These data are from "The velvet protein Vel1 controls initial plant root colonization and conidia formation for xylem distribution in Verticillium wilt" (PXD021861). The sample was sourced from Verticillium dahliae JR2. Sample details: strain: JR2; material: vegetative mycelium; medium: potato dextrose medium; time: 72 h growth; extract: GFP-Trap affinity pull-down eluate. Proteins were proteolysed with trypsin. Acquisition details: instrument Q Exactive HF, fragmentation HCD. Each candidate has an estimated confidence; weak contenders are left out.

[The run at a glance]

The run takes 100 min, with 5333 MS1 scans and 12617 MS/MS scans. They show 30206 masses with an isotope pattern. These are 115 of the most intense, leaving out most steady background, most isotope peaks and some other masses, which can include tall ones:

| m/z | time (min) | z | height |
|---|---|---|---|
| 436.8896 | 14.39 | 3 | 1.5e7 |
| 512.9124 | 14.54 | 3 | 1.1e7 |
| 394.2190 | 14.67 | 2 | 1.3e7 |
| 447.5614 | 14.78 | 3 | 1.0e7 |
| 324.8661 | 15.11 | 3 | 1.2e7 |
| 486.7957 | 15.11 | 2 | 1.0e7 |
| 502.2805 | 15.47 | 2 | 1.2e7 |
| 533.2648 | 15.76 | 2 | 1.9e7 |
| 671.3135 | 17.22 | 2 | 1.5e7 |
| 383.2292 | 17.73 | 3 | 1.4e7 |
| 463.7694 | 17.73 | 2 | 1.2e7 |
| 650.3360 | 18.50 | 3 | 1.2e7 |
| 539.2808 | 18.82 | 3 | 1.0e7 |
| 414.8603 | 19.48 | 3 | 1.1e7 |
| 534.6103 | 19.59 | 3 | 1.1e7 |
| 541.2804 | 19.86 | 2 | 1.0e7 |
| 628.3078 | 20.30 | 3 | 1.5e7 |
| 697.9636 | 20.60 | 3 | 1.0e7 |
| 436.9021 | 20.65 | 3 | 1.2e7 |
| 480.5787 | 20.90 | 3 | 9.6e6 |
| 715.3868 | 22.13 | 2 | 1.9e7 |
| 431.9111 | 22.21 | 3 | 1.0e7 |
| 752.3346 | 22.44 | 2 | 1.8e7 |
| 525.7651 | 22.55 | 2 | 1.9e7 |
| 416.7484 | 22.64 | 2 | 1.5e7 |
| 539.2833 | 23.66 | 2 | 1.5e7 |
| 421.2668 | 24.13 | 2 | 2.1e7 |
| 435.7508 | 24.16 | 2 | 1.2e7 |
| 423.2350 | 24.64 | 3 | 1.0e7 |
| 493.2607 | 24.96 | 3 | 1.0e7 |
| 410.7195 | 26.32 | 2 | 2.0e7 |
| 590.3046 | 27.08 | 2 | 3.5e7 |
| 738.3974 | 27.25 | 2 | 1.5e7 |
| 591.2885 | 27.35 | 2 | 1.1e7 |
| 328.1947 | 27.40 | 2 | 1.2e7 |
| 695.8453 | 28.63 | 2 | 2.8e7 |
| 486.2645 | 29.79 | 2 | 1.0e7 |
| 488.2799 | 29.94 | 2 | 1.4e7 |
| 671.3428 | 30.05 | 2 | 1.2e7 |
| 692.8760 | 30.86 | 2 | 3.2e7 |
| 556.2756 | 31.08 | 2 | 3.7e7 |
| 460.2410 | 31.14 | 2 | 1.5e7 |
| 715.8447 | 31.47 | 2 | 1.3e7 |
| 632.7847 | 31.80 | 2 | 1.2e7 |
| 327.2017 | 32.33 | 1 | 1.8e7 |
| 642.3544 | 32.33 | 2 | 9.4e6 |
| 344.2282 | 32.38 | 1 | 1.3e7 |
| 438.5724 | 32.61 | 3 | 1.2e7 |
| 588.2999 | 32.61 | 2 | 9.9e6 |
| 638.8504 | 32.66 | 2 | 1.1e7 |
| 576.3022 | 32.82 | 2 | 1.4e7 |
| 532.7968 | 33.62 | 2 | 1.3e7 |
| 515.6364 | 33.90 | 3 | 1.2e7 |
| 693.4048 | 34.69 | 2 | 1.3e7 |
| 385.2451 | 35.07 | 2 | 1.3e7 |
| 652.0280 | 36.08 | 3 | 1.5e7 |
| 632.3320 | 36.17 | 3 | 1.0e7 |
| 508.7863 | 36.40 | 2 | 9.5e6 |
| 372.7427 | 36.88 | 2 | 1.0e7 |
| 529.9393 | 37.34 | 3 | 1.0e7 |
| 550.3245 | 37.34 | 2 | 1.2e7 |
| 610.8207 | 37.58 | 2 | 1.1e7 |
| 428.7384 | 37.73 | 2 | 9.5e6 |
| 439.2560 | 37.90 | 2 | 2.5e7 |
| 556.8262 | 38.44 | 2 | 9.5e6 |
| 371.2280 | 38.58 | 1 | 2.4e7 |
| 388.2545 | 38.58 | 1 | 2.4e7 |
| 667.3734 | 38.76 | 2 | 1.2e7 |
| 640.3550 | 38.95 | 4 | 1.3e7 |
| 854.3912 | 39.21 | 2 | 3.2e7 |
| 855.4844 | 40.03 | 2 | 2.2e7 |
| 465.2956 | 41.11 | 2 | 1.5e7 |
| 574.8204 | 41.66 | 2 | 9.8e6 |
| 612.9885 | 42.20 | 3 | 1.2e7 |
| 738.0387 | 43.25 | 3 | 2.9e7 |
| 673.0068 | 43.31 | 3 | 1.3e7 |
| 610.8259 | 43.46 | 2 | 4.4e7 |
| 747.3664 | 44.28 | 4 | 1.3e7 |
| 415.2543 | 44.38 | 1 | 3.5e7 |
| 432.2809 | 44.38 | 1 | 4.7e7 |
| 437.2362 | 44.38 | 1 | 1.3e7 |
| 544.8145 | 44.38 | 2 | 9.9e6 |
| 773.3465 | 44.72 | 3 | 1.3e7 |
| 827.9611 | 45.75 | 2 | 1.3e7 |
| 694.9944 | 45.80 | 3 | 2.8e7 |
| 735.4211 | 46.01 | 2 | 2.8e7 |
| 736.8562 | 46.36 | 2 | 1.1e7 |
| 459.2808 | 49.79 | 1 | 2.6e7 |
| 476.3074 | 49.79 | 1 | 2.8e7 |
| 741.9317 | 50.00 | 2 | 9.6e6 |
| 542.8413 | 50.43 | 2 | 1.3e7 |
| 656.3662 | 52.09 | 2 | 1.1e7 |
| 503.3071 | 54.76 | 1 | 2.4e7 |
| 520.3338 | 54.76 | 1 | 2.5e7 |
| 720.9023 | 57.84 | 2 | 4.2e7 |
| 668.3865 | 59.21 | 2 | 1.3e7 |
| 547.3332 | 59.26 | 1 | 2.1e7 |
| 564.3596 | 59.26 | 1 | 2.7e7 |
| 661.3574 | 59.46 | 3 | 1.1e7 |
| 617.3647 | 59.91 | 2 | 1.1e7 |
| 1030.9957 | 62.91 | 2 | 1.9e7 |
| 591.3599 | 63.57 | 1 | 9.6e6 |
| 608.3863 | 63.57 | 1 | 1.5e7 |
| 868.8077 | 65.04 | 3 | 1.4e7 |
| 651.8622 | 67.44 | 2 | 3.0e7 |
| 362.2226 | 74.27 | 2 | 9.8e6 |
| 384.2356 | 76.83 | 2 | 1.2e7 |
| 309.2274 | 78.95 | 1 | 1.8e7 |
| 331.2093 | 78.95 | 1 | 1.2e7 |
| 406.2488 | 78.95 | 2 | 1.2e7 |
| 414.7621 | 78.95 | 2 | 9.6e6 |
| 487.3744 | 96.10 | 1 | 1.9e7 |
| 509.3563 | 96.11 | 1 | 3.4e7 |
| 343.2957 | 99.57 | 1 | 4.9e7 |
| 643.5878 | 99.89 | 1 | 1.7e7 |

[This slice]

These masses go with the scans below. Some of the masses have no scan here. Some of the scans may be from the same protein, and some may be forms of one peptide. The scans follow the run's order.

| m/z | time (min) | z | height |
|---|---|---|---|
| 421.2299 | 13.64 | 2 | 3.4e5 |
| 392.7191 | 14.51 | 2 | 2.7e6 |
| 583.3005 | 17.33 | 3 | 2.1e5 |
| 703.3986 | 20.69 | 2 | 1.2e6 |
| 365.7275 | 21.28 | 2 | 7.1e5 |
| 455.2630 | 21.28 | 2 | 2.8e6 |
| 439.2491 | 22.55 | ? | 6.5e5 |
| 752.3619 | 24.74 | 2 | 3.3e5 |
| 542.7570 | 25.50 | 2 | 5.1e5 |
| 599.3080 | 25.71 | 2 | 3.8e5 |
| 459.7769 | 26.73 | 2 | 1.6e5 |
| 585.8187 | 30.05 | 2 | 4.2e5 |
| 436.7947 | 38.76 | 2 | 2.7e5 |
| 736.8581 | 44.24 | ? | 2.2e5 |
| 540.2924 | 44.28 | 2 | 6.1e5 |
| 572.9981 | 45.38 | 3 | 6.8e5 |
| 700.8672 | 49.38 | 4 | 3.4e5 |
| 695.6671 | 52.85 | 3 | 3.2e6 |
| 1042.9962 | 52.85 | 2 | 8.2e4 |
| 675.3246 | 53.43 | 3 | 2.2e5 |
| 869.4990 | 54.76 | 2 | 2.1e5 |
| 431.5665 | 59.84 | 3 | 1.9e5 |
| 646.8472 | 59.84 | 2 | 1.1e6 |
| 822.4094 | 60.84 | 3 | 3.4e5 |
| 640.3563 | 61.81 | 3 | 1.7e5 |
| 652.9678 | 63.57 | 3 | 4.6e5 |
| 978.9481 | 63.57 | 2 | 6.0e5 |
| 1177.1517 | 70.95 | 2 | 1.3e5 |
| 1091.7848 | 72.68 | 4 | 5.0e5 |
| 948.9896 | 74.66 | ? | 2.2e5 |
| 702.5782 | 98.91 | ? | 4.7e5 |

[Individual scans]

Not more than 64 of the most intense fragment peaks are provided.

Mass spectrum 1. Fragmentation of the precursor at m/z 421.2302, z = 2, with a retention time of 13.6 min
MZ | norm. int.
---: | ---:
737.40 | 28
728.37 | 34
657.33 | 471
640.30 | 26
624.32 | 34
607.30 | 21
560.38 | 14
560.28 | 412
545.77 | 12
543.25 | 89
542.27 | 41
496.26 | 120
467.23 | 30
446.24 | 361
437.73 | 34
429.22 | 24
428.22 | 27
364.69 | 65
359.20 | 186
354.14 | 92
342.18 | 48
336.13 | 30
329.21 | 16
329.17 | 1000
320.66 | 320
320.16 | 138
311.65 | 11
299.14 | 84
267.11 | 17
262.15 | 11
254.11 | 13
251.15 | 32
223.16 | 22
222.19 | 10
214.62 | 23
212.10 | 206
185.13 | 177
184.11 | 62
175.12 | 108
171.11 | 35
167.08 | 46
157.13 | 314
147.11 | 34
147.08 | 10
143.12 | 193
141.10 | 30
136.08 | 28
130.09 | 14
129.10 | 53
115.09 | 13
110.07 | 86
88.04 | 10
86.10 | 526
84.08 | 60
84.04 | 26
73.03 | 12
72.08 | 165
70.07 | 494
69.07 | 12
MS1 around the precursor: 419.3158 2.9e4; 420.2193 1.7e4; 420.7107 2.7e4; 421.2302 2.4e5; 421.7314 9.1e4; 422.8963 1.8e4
Best candidate: IAPNSPSR
Probability: 99%
Runners-up: none found
Protein: 40S ribosomal protein S7 (BJF96_g3315, A0A2J8D313)
Ion assignments:
y(6)++ 329.17
imm(L/I) 86.10
imm(P) 70.07
y(6) 657.33
y(5) 560.28
y(4) 446.24
y(6)-NH3++ 320.66
a(2) 157.13
int PN 212.10
y(3) 359.20
b(2) 185.13
y(6)-H2O++ 320.16
y(1) 175.12
y(5)-NH3 543.25
int PNS 299.14
y(7)++ 364.69
int PN-CO 184.11
y(3)-NH3 342.18
y(5)-H2O 542.27
y(7) 728.37
y(4)-H2O 428.22
y(6)-NH3 640.30
y(4)-H2O++ 214.62
y(2) 262.15

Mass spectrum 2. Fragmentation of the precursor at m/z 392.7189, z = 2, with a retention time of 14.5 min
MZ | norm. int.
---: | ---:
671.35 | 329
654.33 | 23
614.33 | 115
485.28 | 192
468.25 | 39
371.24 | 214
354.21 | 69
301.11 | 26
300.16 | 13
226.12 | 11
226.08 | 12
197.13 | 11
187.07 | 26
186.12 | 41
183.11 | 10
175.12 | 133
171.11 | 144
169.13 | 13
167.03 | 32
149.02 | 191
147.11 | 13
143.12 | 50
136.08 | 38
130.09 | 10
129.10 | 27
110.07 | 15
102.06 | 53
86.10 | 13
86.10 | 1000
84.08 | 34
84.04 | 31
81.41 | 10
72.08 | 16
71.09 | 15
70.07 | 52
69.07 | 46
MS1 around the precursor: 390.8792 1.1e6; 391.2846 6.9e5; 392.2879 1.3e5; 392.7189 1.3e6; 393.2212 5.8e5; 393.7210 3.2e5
Best candidate: IGENPVR
Probability: 99%
Runners-up: none found
Protein: NADP-dependent oxidoreductase domain-containing protein (BJF96_g3221, A0AA44WPV6)
Ion assignments:
imm(L/I) 86.10
y(6) 671.35
y(3) 371.24
y(4) 485.28
b(2) 171.11
y(1) 175.12
y(5) 614.33
y(3)-NH3 354.21
imm(E) 102.06
imm(P) 70.07
a(2) 143.12
y(4)-NH3 468.25
imm(E-H2O) 84.04
int GEN 301.11
int GE 187.07
y(6)-NH3 654.33
imm(V) 72.08
int PV-CO 169.13
b(3) 300.16
int PV 197.13

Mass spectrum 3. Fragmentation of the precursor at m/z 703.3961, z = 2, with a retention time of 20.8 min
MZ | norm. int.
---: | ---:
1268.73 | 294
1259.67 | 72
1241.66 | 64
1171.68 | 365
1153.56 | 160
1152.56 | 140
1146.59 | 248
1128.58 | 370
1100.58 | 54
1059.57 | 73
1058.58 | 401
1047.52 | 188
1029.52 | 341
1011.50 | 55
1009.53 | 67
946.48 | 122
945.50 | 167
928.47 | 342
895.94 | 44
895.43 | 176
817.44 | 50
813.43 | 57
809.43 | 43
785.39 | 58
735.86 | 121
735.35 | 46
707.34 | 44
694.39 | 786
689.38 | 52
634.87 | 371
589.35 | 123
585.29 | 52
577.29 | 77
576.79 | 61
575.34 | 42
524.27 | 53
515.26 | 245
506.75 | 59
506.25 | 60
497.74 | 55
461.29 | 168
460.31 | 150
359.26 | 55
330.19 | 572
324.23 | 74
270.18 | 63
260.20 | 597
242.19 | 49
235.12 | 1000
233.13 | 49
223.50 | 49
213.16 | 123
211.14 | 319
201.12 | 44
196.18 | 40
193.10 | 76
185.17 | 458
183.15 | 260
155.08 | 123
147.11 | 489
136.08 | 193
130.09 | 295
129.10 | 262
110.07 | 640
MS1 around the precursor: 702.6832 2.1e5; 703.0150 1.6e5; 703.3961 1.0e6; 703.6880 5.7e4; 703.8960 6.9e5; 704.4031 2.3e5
Best candidate: HPLLQQNDTVIK
Probability: 99%
Runners-up: none found
Protein: NADP-dependent oxidoreductase domain-containing protein (BJF96_g3221, A0AA44WPV6)
Ion assignments:
b(2) 235.12
prec-H2O++ 694.39
imm(H) 110.07
y(2) 260.20
b(3)-H2O 330.19
y(1) 147.11
int VI-CO 185.17
y(9) 1058.58
y(11)++ 634.87
b(10)-H2O 1128.58
y(10) 1171.68
b(8)-H2O 928.47
b(9)-H2O 1029.52
int PL 211.14
y(1)-NH3 130.09
y(11) 1268.73
y(1)-H2O 129.10
int PL-CO 183.15
b(10) 1146.59
b(9)-H2O++ 515.26
b(9) 1047.52
b(4) 461.29
y(8) 945.50
y(4) 460.31
b(5) 589.35
int VI 213.16
b(8) 946.48
int PLL 324.23
b(11) 1259.67
b(11)-H2O 1241.66
b(7)-H2O 813.43
y(3) 359.26
b(9)++ 524.27
y(6) 689.38
y(7) 817.44
y(2)-H2O 242.19
int TV 201.12
y(5) 575.34

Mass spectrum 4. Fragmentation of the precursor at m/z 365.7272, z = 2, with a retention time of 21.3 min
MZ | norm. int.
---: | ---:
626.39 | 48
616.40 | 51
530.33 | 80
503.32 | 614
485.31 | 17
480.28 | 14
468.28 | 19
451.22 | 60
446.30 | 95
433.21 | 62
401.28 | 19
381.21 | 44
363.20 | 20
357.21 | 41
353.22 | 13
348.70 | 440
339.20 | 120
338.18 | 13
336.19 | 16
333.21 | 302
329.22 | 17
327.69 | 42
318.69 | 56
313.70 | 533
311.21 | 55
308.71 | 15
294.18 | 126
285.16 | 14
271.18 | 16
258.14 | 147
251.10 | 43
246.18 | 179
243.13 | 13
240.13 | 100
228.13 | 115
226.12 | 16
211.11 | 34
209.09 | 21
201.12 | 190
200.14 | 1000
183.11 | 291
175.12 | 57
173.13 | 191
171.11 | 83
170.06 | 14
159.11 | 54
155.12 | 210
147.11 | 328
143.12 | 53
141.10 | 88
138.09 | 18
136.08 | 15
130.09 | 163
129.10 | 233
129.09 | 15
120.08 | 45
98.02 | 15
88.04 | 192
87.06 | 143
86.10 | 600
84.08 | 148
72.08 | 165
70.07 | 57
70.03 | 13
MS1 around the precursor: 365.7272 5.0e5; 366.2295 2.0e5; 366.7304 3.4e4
Best candidate: NLGLSVK
Probability: 99%
Runners-up: none found
Protein: Plasma membrane ATPase (BJF96_g5017, A0A2J8C3N6)
Ion assignments:
a(2) 200.14
y(5) 503.32
imm(L/I) 86.10
y(1) 147.11
y(3) 333.21
int LS-H2O 183.11
y(1)-H2O 129.10
int LS-CO 173.13
int LS 201.12
y(2) 246.18
imm(V) 72.08
y(1)-NH3 130.09
imm(K-NH3) 84.08
int GLS 258.14
a(1) 87.06
b(2) 228.13
int GLS-H2O 240.13
y(4) 446.30
int LG 171.11
int LG-CO 143.12
y(6) 616.40
b(4)-NH3 381.21
prec-NH3++ 357.21
b(2)-NH3 211.11
y(5)-H2O 485.31
y(6)++ 308.71
b(3) 285.16

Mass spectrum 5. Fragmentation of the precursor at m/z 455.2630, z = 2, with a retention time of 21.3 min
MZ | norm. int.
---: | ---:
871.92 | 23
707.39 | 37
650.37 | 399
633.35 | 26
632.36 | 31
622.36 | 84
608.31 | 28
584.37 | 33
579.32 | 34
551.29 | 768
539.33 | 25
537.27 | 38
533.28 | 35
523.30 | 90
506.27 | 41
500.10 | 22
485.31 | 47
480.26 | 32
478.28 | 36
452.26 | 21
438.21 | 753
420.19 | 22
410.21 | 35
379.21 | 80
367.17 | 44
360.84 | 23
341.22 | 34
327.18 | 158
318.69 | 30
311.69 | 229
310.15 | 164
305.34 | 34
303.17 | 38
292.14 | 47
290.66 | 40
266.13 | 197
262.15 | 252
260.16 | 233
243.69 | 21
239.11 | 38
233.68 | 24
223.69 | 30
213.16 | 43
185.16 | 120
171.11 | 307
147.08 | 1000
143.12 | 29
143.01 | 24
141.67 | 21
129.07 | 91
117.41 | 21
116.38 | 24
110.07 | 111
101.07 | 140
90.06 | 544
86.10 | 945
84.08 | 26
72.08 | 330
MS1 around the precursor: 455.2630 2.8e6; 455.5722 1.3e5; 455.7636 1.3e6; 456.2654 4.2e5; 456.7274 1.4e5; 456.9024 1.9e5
Best candidate: ATHQIVLGA
Probability: 99%
Runners-up: none found
Protein: NADP-dependent oxidoreductase domain-containing protein (BJF96_g3221, A0AA44WPV6)
Ion assignments:
y(2) 147.08
imm(L/I) 86.10
b(5) 551.29
b(4) 438.21
y(1) 90.06
b(6) 650.37
imm(V) 72.08
int LG 171.11
y(3) 260.16
int HQ 266.13
b(3) 310.15
imm(Q) 101.07
int IV-CO 185.16
imm(H) 110.07
y(2)-H2O 129.07
a(5) 523.30
int HQI 379.21
b(3)-H2O 292.14
int THQ 367.17
int IV 213.16
int TH 239.11
int HQIV 478.28
b(5)-H2O 533.28
a(4) 410.21
y(4)-H2O 341.22
int THQI 480.26
b(6)-H2O 632.36
int LG-CO 143.12
b(6)-NH3 633.35
b(4)-H2O 420.19

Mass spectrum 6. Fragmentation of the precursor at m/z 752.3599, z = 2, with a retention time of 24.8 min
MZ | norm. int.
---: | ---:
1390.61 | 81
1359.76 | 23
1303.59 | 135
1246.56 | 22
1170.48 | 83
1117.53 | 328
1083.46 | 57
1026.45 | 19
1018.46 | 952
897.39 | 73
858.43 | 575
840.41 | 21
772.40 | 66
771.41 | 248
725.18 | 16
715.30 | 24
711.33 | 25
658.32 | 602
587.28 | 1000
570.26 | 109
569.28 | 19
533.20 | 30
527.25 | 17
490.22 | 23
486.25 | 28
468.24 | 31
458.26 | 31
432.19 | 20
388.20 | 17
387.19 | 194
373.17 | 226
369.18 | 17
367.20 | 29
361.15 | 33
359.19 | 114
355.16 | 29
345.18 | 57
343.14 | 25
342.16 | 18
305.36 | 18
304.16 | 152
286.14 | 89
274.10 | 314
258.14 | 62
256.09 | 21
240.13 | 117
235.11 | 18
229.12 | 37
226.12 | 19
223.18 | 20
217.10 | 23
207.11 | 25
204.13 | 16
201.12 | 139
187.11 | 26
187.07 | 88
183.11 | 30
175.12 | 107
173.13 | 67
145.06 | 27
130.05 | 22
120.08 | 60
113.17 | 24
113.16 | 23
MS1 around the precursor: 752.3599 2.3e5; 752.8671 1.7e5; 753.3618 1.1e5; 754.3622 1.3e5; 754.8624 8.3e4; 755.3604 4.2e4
Best candidate: ISGEVC(+57.02)SLAPGEER
Probability: 99%
Runners-up: none found
Protein: RNB domain-containing protein (BJF96_g1360, A0AA44WQX0)
Ion assignments:
y(5) 587.28
y(9) 1018.46
y(6) 658.32
y(8) 858.43
y(10) 1117.53
int SGE 274.10
y(7) 771.41
int SGEV 373.17
b(4) 387.19
y(2) 304.16
b(2) 201.12
y(12) 1303.59
b(3)-H2O 240.13
a(4) 359.19
y(5)-NH3 570.26
y(1) 175.12
int GEV 286.14
int GE 187.07
y(13) 1390.61
a(2) 173.13
b(3) 258.14
int EV 229.12
int C(+57.02)SL 361.15
b(5)-H2O 468.24
a(5) 458.26
b(2)-H2O 183.11
int APGE 355.16
b(5) 486.25
int SG 145.06
int C(+57.02)SL-H2O 343.14
b(7)-H2O 715.30
y(4) 490.22
int SGE-H2O 256.09
int C(+57.02)SLA 432.19
int APG 226.12
b(4)-H2O 369.18

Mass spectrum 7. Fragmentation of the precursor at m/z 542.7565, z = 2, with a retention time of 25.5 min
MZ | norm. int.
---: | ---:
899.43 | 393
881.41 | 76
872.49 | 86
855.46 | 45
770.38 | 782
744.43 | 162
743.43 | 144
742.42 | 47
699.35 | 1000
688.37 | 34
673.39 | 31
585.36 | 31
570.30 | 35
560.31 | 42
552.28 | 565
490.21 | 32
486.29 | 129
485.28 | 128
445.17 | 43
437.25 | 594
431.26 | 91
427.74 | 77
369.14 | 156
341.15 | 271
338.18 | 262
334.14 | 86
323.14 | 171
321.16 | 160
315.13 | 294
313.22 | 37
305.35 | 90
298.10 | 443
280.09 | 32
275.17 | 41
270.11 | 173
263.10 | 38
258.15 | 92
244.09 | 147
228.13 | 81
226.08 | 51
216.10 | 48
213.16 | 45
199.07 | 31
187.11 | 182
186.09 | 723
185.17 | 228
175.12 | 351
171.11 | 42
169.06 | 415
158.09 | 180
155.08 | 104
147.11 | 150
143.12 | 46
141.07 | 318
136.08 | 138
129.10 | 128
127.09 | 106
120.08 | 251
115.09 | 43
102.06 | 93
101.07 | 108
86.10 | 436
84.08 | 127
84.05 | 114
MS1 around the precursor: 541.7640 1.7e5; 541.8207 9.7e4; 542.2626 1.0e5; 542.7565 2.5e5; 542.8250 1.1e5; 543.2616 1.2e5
Best candidate: ANEAFDVYR
Probability: 99%
Runners-up: none found
Protein: F-actin-capping protein subunit beta (BJF96_g4697, A0A366NH43)
Ion assignments:
y(5) 699.35
y(6) 770.38
b(2) 186.09
y(3) 437.25
y(4) 552.28
b(3)-NH3 298.10
b(2)-NH3 169.06
y(7) 899.43
y(1) 175.12
b(3) 315.13
y(2) 338.18
imm(F) 120.08
a(2) 158.09
y(2)-NH3 321.16
b(4)-NH3 369.14
int NE 244.09
imm(Y) 136.08
imm(E-H2O) 84.05
imm(E) 102.06
int AFD 334.14
y(7)-H2O 881.41
int NE-H2O 226.08
int NE-CO 216.10
int FD 263.10
Probably mixed in: VLQALEGVQK, charge 2, m/z 542.82; its peaks: y(1) 147.11, b(2) 213.16, y(2) 275.17, y(4) 431.26, y(5) 560.31, y(6) 673.39, y(7) 744.43, y(8) 872.49

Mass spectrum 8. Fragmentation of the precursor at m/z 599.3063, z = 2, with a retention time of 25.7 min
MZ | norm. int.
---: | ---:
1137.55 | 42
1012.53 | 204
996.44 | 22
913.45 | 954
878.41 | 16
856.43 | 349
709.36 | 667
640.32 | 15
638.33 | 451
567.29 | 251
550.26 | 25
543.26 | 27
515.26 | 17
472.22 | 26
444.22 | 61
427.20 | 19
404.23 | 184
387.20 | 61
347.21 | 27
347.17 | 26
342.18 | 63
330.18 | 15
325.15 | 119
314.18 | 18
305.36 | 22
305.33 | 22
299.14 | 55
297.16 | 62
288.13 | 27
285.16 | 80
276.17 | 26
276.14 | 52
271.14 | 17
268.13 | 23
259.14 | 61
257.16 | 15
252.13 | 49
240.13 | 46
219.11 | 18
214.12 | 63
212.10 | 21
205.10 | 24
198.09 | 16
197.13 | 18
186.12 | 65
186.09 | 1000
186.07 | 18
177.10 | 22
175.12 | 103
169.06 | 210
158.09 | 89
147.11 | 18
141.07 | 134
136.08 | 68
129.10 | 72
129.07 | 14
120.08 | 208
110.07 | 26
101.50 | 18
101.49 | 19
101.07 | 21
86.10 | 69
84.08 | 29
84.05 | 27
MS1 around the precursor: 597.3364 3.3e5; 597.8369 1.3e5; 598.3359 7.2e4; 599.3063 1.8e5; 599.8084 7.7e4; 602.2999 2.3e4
Best candidate: ANVGFAAYGATR
Probability: 99%
Runners-up: none found
Protein: Uncharacterized protein (BJF96_g8375, A0A2J8FEZ9)
Ion assignments:
b(2) 186.09
y(9) 913.45
y(7) 709.36
y(6) 638.33
y(8) 856.43
y(5) 567.29
b(2)-NH3 169.06
imm(F) 120.08
y(10) 1012.53
y(4) 404.23
b(4)-NH3 325.15
y(1) 175.12
a(2) 158.09
b(3) 285.16
imm(Y) 136.08
int NV-CO 186.12
b(4) 342.18
int NV 214.12
y(4)-NH3 387.20
y(2)-NH3 259.14
int GFA 276.14
b(6)-NH3 543.26
b(5)-NH3 472.22
y(2) 276.17
int GFAA 347.17
y(5)-NH3 550.26
int GF 205.10
b(3)-NH3 268.13
int GF-CO 177.10
int GA-CO 101.07
a(4) 314.18
int FA 219.11
int NVG 271.14
y(3)-NH3 330.18
a(3) 257.16
int GA 129.07

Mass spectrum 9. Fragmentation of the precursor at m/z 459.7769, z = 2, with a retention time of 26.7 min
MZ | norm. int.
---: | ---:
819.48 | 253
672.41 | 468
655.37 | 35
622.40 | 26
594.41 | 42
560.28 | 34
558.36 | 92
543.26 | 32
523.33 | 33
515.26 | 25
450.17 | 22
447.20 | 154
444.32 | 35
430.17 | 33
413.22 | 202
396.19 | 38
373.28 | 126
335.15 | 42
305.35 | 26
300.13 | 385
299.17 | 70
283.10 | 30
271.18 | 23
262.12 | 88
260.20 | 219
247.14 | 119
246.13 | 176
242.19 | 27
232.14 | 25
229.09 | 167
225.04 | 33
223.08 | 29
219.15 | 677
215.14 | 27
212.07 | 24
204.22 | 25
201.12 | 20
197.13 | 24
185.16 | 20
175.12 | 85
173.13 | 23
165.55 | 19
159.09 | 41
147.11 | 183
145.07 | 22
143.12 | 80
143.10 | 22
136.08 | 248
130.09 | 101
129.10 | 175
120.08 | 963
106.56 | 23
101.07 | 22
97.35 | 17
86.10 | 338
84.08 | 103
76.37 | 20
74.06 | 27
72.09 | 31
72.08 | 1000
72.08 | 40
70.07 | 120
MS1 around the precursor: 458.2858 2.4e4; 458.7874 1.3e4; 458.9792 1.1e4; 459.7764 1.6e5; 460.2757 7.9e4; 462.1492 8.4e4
Best candidate: VFNNAILK
Probability: 99%
Runners-up: none found
Protein: NAD-specific glutamate dehydrogenase (VDGE_05703, A0A444S7R6)
Ion assignments:
imm(V) 72.08
imm(F) 120.08
a(2) 219.15
y(6) 672.41
int NNA 300.13
imm(L/I) 86.10
y(7) 819.48
y(2) 260.20
int NNAI 413.22
y(1) 147.11
y(1)-H2O 129.10
int NN 229.09
int FNNA 447.20
y(3) 373.28
b(2) 247.14
imm(K-NH3) 84.08
y(1)-NH3 130.09
y(5) 558.36
int FN 262.12
int NAI 299.17
y(6)-NH3 655.37
y(4) 444.32
y(2)-H2O 242.19

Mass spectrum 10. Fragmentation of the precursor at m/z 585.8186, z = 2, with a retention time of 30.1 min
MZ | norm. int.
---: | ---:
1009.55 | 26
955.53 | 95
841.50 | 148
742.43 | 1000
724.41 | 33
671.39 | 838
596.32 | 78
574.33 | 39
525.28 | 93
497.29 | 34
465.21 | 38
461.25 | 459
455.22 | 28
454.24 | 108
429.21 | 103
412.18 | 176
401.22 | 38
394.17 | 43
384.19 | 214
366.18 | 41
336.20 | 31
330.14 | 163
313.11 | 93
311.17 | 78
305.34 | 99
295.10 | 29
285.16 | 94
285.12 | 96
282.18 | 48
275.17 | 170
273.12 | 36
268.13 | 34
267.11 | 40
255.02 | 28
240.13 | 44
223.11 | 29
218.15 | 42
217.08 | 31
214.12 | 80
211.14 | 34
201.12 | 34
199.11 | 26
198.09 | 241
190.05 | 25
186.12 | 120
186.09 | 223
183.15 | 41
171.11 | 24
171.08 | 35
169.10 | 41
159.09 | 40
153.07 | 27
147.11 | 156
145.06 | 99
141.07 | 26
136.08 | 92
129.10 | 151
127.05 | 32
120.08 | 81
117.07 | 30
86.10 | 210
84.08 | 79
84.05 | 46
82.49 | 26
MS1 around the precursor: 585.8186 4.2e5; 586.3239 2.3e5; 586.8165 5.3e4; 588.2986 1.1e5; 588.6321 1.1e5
Best candidate: GSANVAPIWGAK
Probability: 99%
Runners-up: none found
Protein: K Homology domain-containing protein (VDGE_05524, A0A444RT57)
Ion assignments:
y(7) 742.43
y(6) 671.39
y(4) 461.25
b(3)-H2O 198.09
int AN 186.09
imm(L/I) 86.10
b(5)-NH3 412.18
y(3) 275.17
b(4) 330.14
y(1) 147.11
y(1)-H2O 129.10
y(8) 841.50
int NV-CO 186.12
int PIWG 454.24
b(5) 429.21
b(2) 145.06
y(9) 955.53
int ANV 285.16
int PIWGA 525.28
b(4)-NH3 313.11
int NV 214.12
imm(K-NH3) 84.08
int API 282.18
y(2) 218.15
int PI-CO 183.15
int AP 169.10
imm(W) 159.09
y(5) 574.33
a(5) 401.22
int SAN 273.12
y(2)-NH3 201.12
int PI 211.14
b(2)-H2O 127.05
y(6)++ 336.20
a(2) 117.07
y(10)-NH3 1009.55
int VA 171.11

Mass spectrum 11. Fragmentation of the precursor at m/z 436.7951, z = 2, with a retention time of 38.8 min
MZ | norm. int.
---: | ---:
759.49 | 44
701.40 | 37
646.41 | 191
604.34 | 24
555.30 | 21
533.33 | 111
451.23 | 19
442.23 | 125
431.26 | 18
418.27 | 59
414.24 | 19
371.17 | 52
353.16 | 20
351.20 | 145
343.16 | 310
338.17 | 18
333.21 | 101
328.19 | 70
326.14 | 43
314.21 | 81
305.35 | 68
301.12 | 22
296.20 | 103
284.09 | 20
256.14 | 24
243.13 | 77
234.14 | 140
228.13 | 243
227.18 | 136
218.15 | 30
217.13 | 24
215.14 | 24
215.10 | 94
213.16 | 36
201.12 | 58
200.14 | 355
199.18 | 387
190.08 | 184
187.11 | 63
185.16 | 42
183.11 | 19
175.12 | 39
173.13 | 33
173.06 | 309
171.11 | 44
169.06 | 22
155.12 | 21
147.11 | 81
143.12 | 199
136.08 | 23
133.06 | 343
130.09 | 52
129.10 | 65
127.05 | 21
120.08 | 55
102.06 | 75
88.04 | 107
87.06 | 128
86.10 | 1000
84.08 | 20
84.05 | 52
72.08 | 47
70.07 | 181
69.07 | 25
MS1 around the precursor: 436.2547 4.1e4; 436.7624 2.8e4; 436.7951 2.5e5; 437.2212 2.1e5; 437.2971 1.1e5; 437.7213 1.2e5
Best candidate: ILLSIVSK
Probability: 99%
Runners-up: none found
Protein: Mannosyl-oligosaccharide glucosidase (VDGE_06796, A0A444S7X3)
Ion assignments:
imm(L/I) 86.10
a(2) 199.18
y(6) 646.41
y(2) 234.14
b(2) 227.18
y(5) 533.33
int LLS-H2O 296.20
y(3) 333.21
int LLS 314.21
y(1) 147.11
y(1)-H2O 129.10
y(1)-NH3 130.09
imm(V) 72.08
y(7) 759.49
y(4)-NH3++ 215.14
imm(K-NH3) 84.08

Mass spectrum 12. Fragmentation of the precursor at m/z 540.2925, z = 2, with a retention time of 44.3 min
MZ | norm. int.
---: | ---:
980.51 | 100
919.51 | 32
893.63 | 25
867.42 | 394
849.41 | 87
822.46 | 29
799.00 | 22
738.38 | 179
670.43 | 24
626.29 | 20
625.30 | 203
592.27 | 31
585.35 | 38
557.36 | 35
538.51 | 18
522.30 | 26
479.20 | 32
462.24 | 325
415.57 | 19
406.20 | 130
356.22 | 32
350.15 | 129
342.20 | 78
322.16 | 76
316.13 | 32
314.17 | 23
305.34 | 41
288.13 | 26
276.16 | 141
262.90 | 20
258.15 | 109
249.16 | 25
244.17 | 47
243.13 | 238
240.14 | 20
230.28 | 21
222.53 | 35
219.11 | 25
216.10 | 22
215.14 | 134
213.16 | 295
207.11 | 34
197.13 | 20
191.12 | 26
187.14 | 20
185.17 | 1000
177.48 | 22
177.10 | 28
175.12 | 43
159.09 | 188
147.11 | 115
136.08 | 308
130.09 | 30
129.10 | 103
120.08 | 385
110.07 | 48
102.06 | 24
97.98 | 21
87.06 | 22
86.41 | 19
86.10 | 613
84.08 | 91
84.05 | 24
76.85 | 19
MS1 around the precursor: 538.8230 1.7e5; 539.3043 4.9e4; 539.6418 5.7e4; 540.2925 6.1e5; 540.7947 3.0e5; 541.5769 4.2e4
Best candidate: VLELYWEK
Probability: 99%
Runners-up: none found
Protein: RNB domain-containing protein (BJF96_g1360, A0AA44WQX0)
Ion assignments:
a(2) 185.17
imm(L/I) 86.10
y(6) 867.42
y(3) 462.24
imm(Y) 136.08
b(2) 213.16
int LE 243.13
y(4) 625.30
imm(W) 159.09
y(5) 738.38
y(2) 276.16
int LE-CO 215.14
int ELY 406.20
int YW 350.15
y(1) 147.11
y(2)-H2O 258.15
y(1)-H2O 129.10
y(7) 980.51
imm(K-NH3) 84.08
y(6)-H2O 849.41
b(3) 342.20
int YW-CO 322.16
int YWE 479.20
int LEL 356.22
int WE 316.13
y(1)-NH3 130.09
int WE-CO 288.13
imm(E) 102.06
imm(E-H2O) 84.05

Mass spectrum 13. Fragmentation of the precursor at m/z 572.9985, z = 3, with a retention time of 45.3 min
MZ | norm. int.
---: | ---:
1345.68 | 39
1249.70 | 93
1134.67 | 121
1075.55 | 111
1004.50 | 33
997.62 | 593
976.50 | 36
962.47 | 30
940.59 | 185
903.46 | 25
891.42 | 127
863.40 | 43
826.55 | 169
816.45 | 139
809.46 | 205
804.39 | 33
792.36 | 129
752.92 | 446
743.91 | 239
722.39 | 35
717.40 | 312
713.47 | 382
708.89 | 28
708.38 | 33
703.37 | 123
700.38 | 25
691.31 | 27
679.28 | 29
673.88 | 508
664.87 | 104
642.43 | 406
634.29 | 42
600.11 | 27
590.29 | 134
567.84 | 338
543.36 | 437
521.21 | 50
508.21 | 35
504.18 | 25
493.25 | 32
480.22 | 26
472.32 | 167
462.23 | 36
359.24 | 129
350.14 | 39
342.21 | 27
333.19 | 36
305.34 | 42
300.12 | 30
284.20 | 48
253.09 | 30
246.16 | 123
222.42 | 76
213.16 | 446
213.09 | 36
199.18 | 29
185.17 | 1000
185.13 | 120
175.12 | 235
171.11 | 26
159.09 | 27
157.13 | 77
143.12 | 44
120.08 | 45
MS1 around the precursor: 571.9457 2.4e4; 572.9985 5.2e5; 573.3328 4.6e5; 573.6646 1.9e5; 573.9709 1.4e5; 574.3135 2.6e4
Best candidate: VLASPDHGNLAVALLAR
Probability: 99%
Runners-up: none found
Protein: Uncharacterized protein (BJF96_g8375, A0A2J8FEZ9)
Ion assignments:
a(2) 185.17
y(10) 997.62
y(13)++ 673.88
b(2) 213.16
y(15)++ 752.92
y(5) 543.36
y(6) 642.43
y(7) 713.47
y(11)++ 567.84
y(14)++ 717.40
y(15)-H2O++ 743.91
y(1) 175.12
y(16)++ 809.46
y(9) 940.59
y(8) 826.55
y(4) 472.32
y(3) 359.24
b(9) 891.42
y(2) 246.16
y(11) 1134.67
int LA 185.13
b(11) 1075.55
y(13)-H2O++ 664.87
y(12) 1249.70
int LA-CO 157.13
int PDHGN 521.21
b(3) 284.20
int AV-CO 143.12
int PDHGNL 634.29
int PDH 350.14
int PD 213.09
b(10) 1004.50
int SPD 300.12
int DH 253.09
y(14)-NH3++ 708.89
y(3)-NH3 342.21
int AV 171.11

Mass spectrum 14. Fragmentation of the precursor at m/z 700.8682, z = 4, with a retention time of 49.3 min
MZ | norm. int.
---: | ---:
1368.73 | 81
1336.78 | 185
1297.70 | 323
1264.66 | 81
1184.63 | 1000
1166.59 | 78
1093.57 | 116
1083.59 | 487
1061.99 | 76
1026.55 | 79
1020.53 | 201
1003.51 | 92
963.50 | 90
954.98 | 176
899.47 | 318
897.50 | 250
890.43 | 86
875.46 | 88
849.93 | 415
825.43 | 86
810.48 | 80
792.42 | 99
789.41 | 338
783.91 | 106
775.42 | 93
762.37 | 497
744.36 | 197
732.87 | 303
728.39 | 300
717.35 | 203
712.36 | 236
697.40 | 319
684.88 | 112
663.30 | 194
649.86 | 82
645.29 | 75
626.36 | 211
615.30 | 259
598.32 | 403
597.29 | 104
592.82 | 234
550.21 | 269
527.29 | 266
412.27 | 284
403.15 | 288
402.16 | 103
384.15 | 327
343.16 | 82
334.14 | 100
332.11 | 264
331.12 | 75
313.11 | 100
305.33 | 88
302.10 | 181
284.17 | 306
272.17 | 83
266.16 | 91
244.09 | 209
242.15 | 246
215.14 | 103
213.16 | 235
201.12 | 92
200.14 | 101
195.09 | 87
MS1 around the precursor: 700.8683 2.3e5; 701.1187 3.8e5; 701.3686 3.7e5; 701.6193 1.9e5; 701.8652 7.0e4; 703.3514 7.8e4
Best candidate: IVTDDAFLQVDQSAITGESLAVDKHK
Probability: 99%
Runners-up: none found
Protein: Plasma membrane ATPase (BJF96_g5017, A0A2J8C3N6)
Ion assignments:
y(11) 1184.63
b(7) 762.37
y(10) 1083.59
y(16)++ 849.93
y(12) 1297.70
y(6) 697.40
y(17)++ 899.47
y(2) 284.17
y(14)++ 728.39
int TDDA 403.15
y(3) 412.27
y(4) 527.29
int TDD 332.11
b(6) 615.30
y(8) 897.50
int LQ 242.15
b(2) 213.16
y(11)++ 592.82
y(5) 626.36
int DQ 244.09
b(7)-H2O 744.36
int DDA 302.10
y(18)-NH3++ 954.98
y(20)++ 1093.57
y(13)++ 684.88
y(15)-NH3++ 783.91
b(6)-H2O 597.29
int IT 215.14
int DQSA 402.16
int DAF 334.14
y(15)++ 792.42
int VT 201.12
b(9) 1003.51
y(2)-H2O 266.16
y(18)++ 963.50
b(8) 875.46
int QVD 343.16
y(13) 1368.73
y(7) 810.48
y(9) 1026.55
y(11)-H2O 1166.59
int DQS 331.12

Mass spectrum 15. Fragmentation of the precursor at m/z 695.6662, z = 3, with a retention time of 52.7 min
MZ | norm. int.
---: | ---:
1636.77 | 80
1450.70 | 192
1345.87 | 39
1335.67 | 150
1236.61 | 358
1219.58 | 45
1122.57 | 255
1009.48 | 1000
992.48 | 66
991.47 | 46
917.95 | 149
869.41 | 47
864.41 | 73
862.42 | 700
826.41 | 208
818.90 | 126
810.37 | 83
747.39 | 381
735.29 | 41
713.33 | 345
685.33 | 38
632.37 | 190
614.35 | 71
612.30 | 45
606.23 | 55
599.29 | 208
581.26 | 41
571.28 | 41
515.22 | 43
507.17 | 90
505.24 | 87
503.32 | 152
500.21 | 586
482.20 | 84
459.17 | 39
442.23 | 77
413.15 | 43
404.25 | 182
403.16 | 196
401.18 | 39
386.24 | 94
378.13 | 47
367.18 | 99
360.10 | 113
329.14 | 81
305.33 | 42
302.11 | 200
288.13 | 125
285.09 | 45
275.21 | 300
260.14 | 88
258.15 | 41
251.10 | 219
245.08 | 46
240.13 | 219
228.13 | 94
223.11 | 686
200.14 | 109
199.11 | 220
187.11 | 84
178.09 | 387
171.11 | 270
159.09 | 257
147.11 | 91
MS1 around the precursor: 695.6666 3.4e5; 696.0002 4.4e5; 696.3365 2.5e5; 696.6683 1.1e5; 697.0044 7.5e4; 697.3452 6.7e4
Best candidate: YSPTWDVNIFDDEVEKK
Probability: 99%
Runners-up: none found
Protein: NADP-dependent oxidoreductase domain-containing protein (BJF96_g3221, A0AA44WPV6)
Ion assignments:
y(8) 1009.48
y(7) 862.42
a(2) 223.11
int PTWD 500.21
y(6) 747.39
y(10) 1236.61
int PTWDVN 713.33
y(2) 275.21
int PT-CO 171.11
imm(W) 159.09
y(9) 1122.57
int PT 199.11
b(2) 251.10
int EK-H2O 240.13
int WD 302.11
int TWD 403.16
y(12) 1450.70
y(5) 632.37
y(3) 404.25
y(4) 503.32
y(11) 1335.67
y(15)++ 917.95
y(13)++ 818.90
int TW 288.13
int DDE 360.10
int NI-CO 200.14
y(3)-H2O 386.24
int NI 228.13
y(1) 147.11
int FDDE 507.17
int TW-CO 260.14
y(8)++ 505.24
y(13)-NH3++ 810.37
int DVN 329.14
y(13) 1636.77
int DVNI 442.23
y(5)-H2O 614.35
int FDD 378.13
y(14)++ 869.41
y(8)-H2O 991.47
int DE 245.08
y(10)-NH3 1219.58
y(15)+++ 612.30
int WDVN 515.22
int EK 258.15
int WDV 401.18
int DDEV 459.17

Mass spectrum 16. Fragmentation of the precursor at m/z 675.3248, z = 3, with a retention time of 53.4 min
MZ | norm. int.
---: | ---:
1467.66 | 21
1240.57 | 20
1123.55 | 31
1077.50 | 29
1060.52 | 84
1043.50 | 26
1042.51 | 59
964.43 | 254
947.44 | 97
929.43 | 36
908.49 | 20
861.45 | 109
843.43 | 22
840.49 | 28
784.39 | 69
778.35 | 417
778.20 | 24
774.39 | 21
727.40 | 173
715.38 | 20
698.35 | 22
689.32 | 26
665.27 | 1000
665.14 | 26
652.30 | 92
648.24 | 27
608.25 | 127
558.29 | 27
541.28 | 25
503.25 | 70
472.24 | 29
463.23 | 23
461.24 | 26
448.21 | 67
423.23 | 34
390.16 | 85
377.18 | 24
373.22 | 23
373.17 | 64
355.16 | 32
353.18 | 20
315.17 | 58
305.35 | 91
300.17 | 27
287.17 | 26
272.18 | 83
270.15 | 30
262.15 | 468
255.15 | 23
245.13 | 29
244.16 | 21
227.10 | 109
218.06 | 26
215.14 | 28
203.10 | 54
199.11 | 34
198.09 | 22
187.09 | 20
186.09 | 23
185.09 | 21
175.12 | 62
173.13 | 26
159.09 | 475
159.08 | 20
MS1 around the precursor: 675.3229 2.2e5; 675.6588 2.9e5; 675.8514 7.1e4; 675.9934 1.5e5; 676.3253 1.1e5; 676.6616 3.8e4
Best candidate: LSAGQTPEYLWIGC(+57.02)ADSR
Probability: 99%
Runners-up: none found
Protein: Carbonic anhydrase (VDGE_03820, A0A444RUQ9)
Ion assignments:
y(6) 665.27
imm(W) 159.09
y(2) 262.15
y(7) 778.35
y(8) 964.43
y(5) 608.25
int PE 227.10
b(9) 947.44
int PEY 390.16
b(10) 1060.52
int LW-CO 272.18
int PEYL 503.25
b(8) 784.39
y(4) 448.21
y(1) 175.12
b(10)-H2O 1042.51
b(9)-H2O 929.43
int TP 199.11
y(9) 1077.50
y(2)-NH3 245.13
y(6)-NH3 648.24
int LW 300.17
b(6) 558.29
b(10)-NH3 1043.50
a(2) 173.13
int GC(+57.02) 218.06
y(3) 377.18
int GQ 186.09
a(3) 244.16
int SA 159.08
y(10) 1240.57

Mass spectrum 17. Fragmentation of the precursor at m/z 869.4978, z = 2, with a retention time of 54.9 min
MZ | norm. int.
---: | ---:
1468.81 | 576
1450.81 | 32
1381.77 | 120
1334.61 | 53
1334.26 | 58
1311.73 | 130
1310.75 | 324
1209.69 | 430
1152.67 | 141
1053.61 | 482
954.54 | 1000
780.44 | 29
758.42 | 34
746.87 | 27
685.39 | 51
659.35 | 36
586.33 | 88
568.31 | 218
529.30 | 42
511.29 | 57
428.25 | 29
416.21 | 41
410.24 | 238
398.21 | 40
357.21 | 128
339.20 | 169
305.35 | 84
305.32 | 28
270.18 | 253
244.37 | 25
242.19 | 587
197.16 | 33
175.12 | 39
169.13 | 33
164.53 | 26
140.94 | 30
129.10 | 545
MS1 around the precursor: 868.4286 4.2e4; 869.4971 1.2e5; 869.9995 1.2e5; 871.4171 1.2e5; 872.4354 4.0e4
Best candidate: (+57.02)-VISATGVVPVVNQIER
Probability: 65%
Runners-up: none found
Protein: NADP-dependent oxidoreductase domain-containing protein (BJF96_g3221, A0AA44WPV6), if the peptide is right
Ion assignments:
y(8) 954.54
a(2) 242.19
y(14) 1468.81
a(1) 129.10
y(9) 1053.61
y(11) 1209.69
y(12) 1310.75
b(2) 270.18
b(4)-H2O 410.24
b(6)-H2O 568.31
b(3)-H2O 339.20
y(10) 1152.67
b(3) 357.21
y(13) 1381.77
b(6) 586.33
b(5)-H2O 511.29
b(7) 685.39
b(5) 529.30
y(1) 175.12
y(5) 659.35
y(6) 758.42
y(14)-H2O 1450.81
b(4) 428.25

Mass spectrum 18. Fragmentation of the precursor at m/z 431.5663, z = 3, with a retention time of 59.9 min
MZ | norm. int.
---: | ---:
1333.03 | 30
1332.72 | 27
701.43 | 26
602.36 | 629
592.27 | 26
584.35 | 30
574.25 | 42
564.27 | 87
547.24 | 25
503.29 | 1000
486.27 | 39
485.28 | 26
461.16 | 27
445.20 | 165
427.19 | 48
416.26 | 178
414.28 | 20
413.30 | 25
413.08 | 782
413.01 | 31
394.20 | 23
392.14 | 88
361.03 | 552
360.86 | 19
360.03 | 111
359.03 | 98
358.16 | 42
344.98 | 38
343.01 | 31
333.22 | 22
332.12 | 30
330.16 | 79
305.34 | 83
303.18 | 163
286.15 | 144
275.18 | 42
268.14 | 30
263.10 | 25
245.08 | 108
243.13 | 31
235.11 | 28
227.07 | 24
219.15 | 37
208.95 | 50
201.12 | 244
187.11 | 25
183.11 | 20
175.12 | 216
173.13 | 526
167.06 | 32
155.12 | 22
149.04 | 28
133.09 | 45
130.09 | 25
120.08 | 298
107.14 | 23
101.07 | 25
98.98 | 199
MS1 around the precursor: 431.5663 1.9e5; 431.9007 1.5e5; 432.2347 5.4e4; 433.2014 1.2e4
Best candidate: SLEDFVVSLQR
Probability: 99%
Runners-up: none found
Protein: Plasma membrane ATPase (BJF96_g5017, A0A2J8C3N6)
Ion assignments:
y(4) 503.29
y(5) 602.36
a(2) 173.13
imm(F) 120.08
b(2) 201.12
y(1) 175.12
y(3) 416.26
y(2) 303.18
y(2)-NH3 286.15
int ED 245.08
int EDF 392.14
a(5) 564.27
b(3) 330.16
b(4)-H2O 427.19
b(5)-H2O 574.25
int LED 358.16
y(4)-NH3 486.27
int LE 243.13
y(5)-H2O 584.35
int DF-CO 235.11
b(5) 592.27
y(4)-H2O 485.28
y(6) 701.43
int VS 187.11
int DF 263.10
imm(Q) 101.07
int ED-H2O 227.07
b(2)-H2O 183.11

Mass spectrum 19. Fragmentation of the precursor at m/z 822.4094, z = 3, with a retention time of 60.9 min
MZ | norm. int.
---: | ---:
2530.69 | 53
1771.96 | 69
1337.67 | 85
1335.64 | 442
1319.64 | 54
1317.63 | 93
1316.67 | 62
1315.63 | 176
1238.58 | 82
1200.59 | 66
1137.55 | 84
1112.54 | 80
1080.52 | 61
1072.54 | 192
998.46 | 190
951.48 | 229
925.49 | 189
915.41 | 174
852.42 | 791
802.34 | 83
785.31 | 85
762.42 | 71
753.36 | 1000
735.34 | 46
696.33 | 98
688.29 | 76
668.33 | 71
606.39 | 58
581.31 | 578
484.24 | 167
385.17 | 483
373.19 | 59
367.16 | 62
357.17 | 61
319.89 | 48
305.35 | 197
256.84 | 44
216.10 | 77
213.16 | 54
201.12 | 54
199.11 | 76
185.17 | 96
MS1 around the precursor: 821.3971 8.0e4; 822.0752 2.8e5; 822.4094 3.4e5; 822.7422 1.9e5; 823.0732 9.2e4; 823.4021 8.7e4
Best candidate: VLC(+57.02)EDANITLPTGEVVGN(+0.98)GTTFR via the M+1 peak
Probability: 90%
Runners-up: none found
Protein: NAD-specific glutamate dehydrogenase (VDGE_05703, A0A444S7R6)
Ion assignments:
y(7) 753.36
y(8) 852.42
y(5) 581.31
int PTGE 385.17
y(13) 1335.64
y(9) 951.48
b(9)-H2O 998.46
b(8) 915.41
y(6) 696.33
a(2) 185.17
y(13)-H2O 1317.63
b(7)-NH3 785.31
y(11) 1137.55
b(7) 802.34
y(12) 1238.58
b(10)-NH3 1112.54
int PT 199.11
b(6) 688.29
y(13)++ 668.33
y(10) 1080.52
b(3) 373.19
b(2) 213.16
y(7)-H2O 735.34

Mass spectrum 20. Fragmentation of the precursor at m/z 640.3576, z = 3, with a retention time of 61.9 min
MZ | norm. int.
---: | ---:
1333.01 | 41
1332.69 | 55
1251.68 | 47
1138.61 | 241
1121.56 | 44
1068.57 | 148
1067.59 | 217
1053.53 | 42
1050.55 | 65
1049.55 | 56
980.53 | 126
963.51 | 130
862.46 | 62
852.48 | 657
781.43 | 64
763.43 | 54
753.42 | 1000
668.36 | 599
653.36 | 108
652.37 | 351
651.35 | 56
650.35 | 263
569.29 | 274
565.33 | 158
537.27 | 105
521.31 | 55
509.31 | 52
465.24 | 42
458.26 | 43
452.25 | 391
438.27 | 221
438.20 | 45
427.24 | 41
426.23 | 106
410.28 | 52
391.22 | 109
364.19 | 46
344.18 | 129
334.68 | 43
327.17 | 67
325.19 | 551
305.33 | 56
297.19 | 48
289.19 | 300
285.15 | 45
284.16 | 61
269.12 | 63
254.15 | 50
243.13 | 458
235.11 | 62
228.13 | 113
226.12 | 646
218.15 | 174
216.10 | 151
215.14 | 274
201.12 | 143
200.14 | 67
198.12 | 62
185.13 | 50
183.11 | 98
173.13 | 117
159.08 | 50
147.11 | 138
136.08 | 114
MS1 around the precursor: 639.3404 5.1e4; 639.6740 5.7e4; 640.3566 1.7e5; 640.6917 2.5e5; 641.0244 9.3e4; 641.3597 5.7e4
Best candidate: IETPQVIASQVTSLYAAK
Probability: 99%
Runners-up: none found
Protein: NAD-specific glutamate dehydrogenase (VDGE_05703, A0A444S7R6)
Ion assignments:
y(7) 753.42
b(8) 852.48
int PQ 226.12
b(6) 668.36
int PQV 325.19
b(2) 243.13
y(4) 452.25
y(6) 652.37
y(3) 289.19
a(2) 215.14
b(5) 569.29
b(6)-H2O 650.35
y(11) 1138.61
int PQVI 438.27
b(10) 1067.59
y(2) 218.15
y(5) 565.33
int SQ 216.10
y(2)-NH3 201.12
y(1) 147.11
y(9)-NH3 963.51
b(3) 344.18
y(9) 980.53
imm(Y) 136.08
int QV 228.13
int TPQV 426.23
int TPQ 327.17
y(2)-H2O 200.14
b(10)-NH3 1050.55
int PQ-CO 198.12
int YA 235.11
b(7)-H2O 763.43
int PQVIA 509.31
int AS 159.08
int IA 185.13
y(12) 1251.68
int SLY 364.19
int TSLY 465.24

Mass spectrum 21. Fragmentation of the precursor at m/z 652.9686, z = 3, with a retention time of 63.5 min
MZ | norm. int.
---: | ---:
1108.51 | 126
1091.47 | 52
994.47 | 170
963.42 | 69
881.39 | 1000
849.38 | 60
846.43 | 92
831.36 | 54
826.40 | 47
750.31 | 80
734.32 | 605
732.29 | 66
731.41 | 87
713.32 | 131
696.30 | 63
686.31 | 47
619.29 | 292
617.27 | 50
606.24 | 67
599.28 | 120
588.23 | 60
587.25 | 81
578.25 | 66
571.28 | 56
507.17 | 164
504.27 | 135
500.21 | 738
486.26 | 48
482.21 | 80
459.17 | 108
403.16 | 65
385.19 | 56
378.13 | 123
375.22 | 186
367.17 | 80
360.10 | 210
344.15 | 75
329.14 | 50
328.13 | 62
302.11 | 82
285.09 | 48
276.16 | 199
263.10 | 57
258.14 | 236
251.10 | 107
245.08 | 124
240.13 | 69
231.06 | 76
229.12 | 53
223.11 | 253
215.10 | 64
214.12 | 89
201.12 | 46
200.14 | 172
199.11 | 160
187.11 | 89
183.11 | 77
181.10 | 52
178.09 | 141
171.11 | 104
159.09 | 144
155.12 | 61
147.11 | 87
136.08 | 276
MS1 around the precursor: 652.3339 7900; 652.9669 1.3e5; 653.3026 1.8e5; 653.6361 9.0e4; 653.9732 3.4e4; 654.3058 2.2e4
Relative to scan 15, the neutral mass is about 128.09 Da lighter. Shared peaks include scan 15's b(2) and y(1). Moved by the same mass: scan 15's y(3) to 276.16 (y(2) here), y(4) to 375.22 (y(3) here), y(5) to 504.27 (y(4) here), y(6) to 619.29 (y(5) here), y(7) to 734.32 (y(6) here).
Best candidate: YSPTWDVNIFDDEVEK
Probability: 99%
Runners-up: none found
Protein: NADP-dependent oxidoreductase domain-containing protein (BJF96_g3221, A0AA44WPV6)
Ion assignments:
y(7) 881.39
int PTWD 500.21
y(6) 734.32
y(5) 619.29
imm(Y) 136.08
a(2) 223.11
y(2)-H2O 258.14
int DDE 360.10
y(2) 276.16
y(3) 375.22
y(8) 994.47
int FDDE 507.17
int PT 199.11
imm(W) 159.09
y(4) 504.27
int PTWDVN 713.32
y(9) 1108.51
int DE 245.08
int FDD 378.13
int PTWDV 599.28
int DDEV 459.17
b(2) 251.10
int PT-CO 171.11
int VN 214.12
int DV-CO 187.11
y(1) 147.11
int WD 302.11
b(6) 750.31
int PTW-H2O 367.17
int DD 231.06
int DEV 344.15
b(8) 963.42
int TWD 403.16
int DV 215.10
b(7) 849.38
int FD 263.10
int PTW 385.19
b(7)-H2O 831.36
int EV 229.12
int PT-H2O 181.10
int DVN 329.14
b(5)-H2O 617.27
y(4)-H2O 486.26
int EV-CO 201.12

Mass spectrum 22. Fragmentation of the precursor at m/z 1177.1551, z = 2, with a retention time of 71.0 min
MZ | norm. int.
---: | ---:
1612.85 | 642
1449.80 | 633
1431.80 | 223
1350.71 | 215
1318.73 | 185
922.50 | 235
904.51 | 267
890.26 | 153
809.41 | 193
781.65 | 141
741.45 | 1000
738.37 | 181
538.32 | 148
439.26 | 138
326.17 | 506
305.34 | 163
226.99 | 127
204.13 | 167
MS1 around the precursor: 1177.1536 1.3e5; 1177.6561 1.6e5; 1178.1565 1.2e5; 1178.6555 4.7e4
Best candidate: TLTAVHDAILSDLVYPVEIVGK
Probability: 90%
Runners-up: none found
Protein: 40S ribosomal protein S7 (BJF96_g3315, A0A2J8D313)
Ion assignments:
y(7) 741.45
b(15) 1612.85
b(14) 1449.80
int PVE 326.17
y(8) 904.51
b(9) 922.50
y(13) 1431.80
b(13) 1350.71
b(8) 809.41
y(12) 1318.73
b(7) 738.37
y(2) 204.13
int PVEIV 538.32
int PVEI 439.26

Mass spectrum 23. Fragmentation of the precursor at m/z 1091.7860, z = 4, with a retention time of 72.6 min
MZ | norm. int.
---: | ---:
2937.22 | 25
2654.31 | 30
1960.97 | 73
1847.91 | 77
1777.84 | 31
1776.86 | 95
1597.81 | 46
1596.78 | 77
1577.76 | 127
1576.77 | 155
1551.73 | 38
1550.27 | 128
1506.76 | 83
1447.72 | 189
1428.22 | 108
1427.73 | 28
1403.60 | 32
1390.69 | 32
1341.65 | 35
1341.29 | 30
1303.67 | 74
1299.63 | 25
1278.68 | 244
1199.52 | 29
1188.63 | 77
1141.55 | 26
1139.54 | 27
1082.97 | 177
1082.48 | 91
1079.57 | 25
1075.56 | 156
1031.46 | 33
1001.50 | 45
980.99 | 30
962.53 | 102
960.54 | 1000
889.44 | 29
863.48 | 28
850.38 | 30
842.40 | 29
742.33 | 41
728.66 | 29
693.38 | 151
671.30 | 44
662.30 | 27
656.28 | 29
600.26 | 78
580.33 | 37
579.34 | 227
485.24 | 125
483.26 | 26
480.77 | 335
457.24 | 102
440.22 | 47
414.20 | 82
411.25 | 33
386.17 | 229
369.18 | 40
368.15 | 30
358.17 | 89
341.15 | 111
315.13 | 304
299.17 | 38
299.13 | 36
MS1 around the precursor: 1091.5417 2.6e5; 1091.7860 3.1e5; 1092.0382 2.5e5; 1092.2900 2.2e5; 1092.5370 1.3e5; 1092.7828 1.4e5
Best candidate: no reliable match

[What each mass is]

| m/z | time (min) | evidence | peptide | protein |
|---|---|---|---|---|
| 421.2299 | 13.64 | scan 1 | IAPNSPSR | 40S ribosomal protein S7 (A0A2J8D313) |
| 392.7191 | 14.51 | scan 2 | IGENPVR | NADP-dependent oxidoreductase domain-containing protein (A0AA44WPV6) |
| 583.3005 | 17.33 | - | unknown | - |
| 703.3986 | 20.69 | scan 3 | HPLLQQNDTVIK | NADP-dependent oxidoreductase domain-containing protein (A0AA44WPV6) |
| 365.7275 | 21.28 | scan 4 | NLGLSVK | Plasma membrane ATPase (A0A2J8C3N6) |
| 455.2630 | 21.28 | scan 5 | ATHQIVLGA | NADP-dependent oxidoreductase domain-containing protein (A0AA44WPV6) |
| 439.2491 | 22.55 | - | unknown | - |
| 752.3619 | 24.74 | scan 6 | ISGEVC(+57.02)SLAPGEER | RNB domain-containing protein (A0AA44WQX0) |
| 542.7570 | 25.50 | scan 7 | ANEAFDVYR | F-actin-capping protein subunit beta (A0A366NH43) |
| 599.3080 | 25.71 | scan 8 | ANVGFAAYGATR | Uncharacterized protein (A0A2J8FEZ9) |
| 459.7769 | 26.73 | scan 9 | VFNNAILK | NAD-specific glutamate dehydrogenase (A0A444S7R6) |
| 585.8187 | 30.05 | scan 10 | GSANVAPIWGAK | K Homology domain-containing protein (A0A444RT57) |
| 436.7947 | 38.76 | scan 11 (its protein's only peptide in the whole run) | ILLSIVSK | Mannosyl-oligosaccharide glucosidase (A0A444S7X3) (rests on one peptide) |
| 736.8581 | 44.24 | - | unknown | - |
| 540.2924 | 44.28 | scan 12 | VLELYWEK | RNB domain-containing protein (A0AA44WQX0) |
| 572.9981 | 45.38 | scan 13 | VLASPDHGNLAVALLAR | Uncharacterized protein (A0A2J8FEZ9) |
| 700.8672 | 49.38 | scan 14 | IVTDDAFLQVDQSAITGESLAVDKHK | Plasma membrane ATPase (A0A2J8C3N6) |
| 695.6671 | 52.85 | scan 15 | YSPTWDVNIFDDEVEKK | NADP-dependent oxidoreductase domain-containing protein (A0AA44WPV6) |
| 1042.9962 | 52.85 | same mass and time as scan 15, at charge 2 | YSPTWDVNIFDDEVEKK | NADP-dependent oxidoreductase domain-containing protein (A0AA44WPV6) |
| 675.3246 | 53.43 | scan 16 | LSAGQTPEYLWIGC(+57.02)ADSR | Carbonic anhydrase (A0A444RUQ9) |
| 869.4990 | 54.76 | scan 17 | (+57.02)-VISATGVVPVVNQIER (uncertain) | NADP-dependent oxidoreductase domain-containing protein (A0AA44WPV6), if the peptide is right |
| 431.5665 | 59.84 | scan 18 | SLEDFVVSLQR | Plasma membrane ATPase (A0A2J8C3N6) |
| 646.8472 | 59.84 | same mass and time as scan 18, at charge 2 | SLEDFVVSLQR | Plasma membrane ATPase (A0A2J8C3N6) |
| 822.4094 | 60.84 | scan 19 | VLC(+57.02)EDANITLPTGEVVGN(+0.98)GTTFR via the M+1 peak | NAD-specific glutamate dehydrogenase (A0A444S7R6) |
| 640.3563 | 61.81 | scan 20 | IETPQVIASQVTSLYAAK | NAD-specific glutamate dehydrogenase (A0A444S7R6) |
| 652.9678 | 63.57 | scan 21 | YSPTWDVNIFDDEVEK | NADP-dependent oxidoreductase domain-containing protein (A0AA44WPV6) |
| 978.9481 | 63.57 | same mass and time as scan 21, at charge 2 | YSPTWDVNIFDDEVEK | NADP-dependent oxidoreductase domain-containing protein (A0AA44WPV6) |
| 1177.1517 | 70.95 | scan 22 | TLTAVHDAILSDLVYPVEIVGK | 40S ribosomal protein S7 (A0A2J8D313) |
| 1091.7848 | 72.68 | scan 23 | unknown | - |
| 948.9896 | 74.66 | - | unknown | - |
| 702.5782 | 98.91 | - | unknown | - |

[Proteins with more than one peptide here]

- Scans 1 and 22: 2 peptides of 40S ribosomal protein S7 (BJF96_g3315, A0A2J8D313). These scans cover residues 7-14 and 125-146 of its 201 residues.
- Scans 2, 3, 5, 15 and 21: 5 peptides of NADP-dependent oxidoreductase domain-containing protein (BJF96_g3221, A0AA44WPV6). These scans cover residues 195-206, 293-299 and 306-331 of its 331 residues. Scan 17 may belong here too.
- Scans 4, 14 and 18: 3 peptides of Plasma membrane ATPase (BJF96_g5017, A0A2J8C3N6). These scans cover residues 221-246, 554-560 and 906-916 of its 925 residues.
- Scans 6 and 12: 2 peptides of RNB domain-containing protein (BJF96_g1360, A0AA44WQX0). These scans cover residues 828-841 and 1183-1190 of its 1368 residues.
- Scans 8 and 13: 2 peptides of Uncharacterized protein (BJF96_g8375, A0A2J8FEZ9). These scans cover residues 23-39 and 166-177 of its 254 residues.
- Scans 9, 19 and 20: 3 peptides of NAD-specific glutamate dehydrogenase (VDGE_05703, A0A444S7R6). These scans cover residues 147-164, 536-543 and 831-853 of its 1094 residues.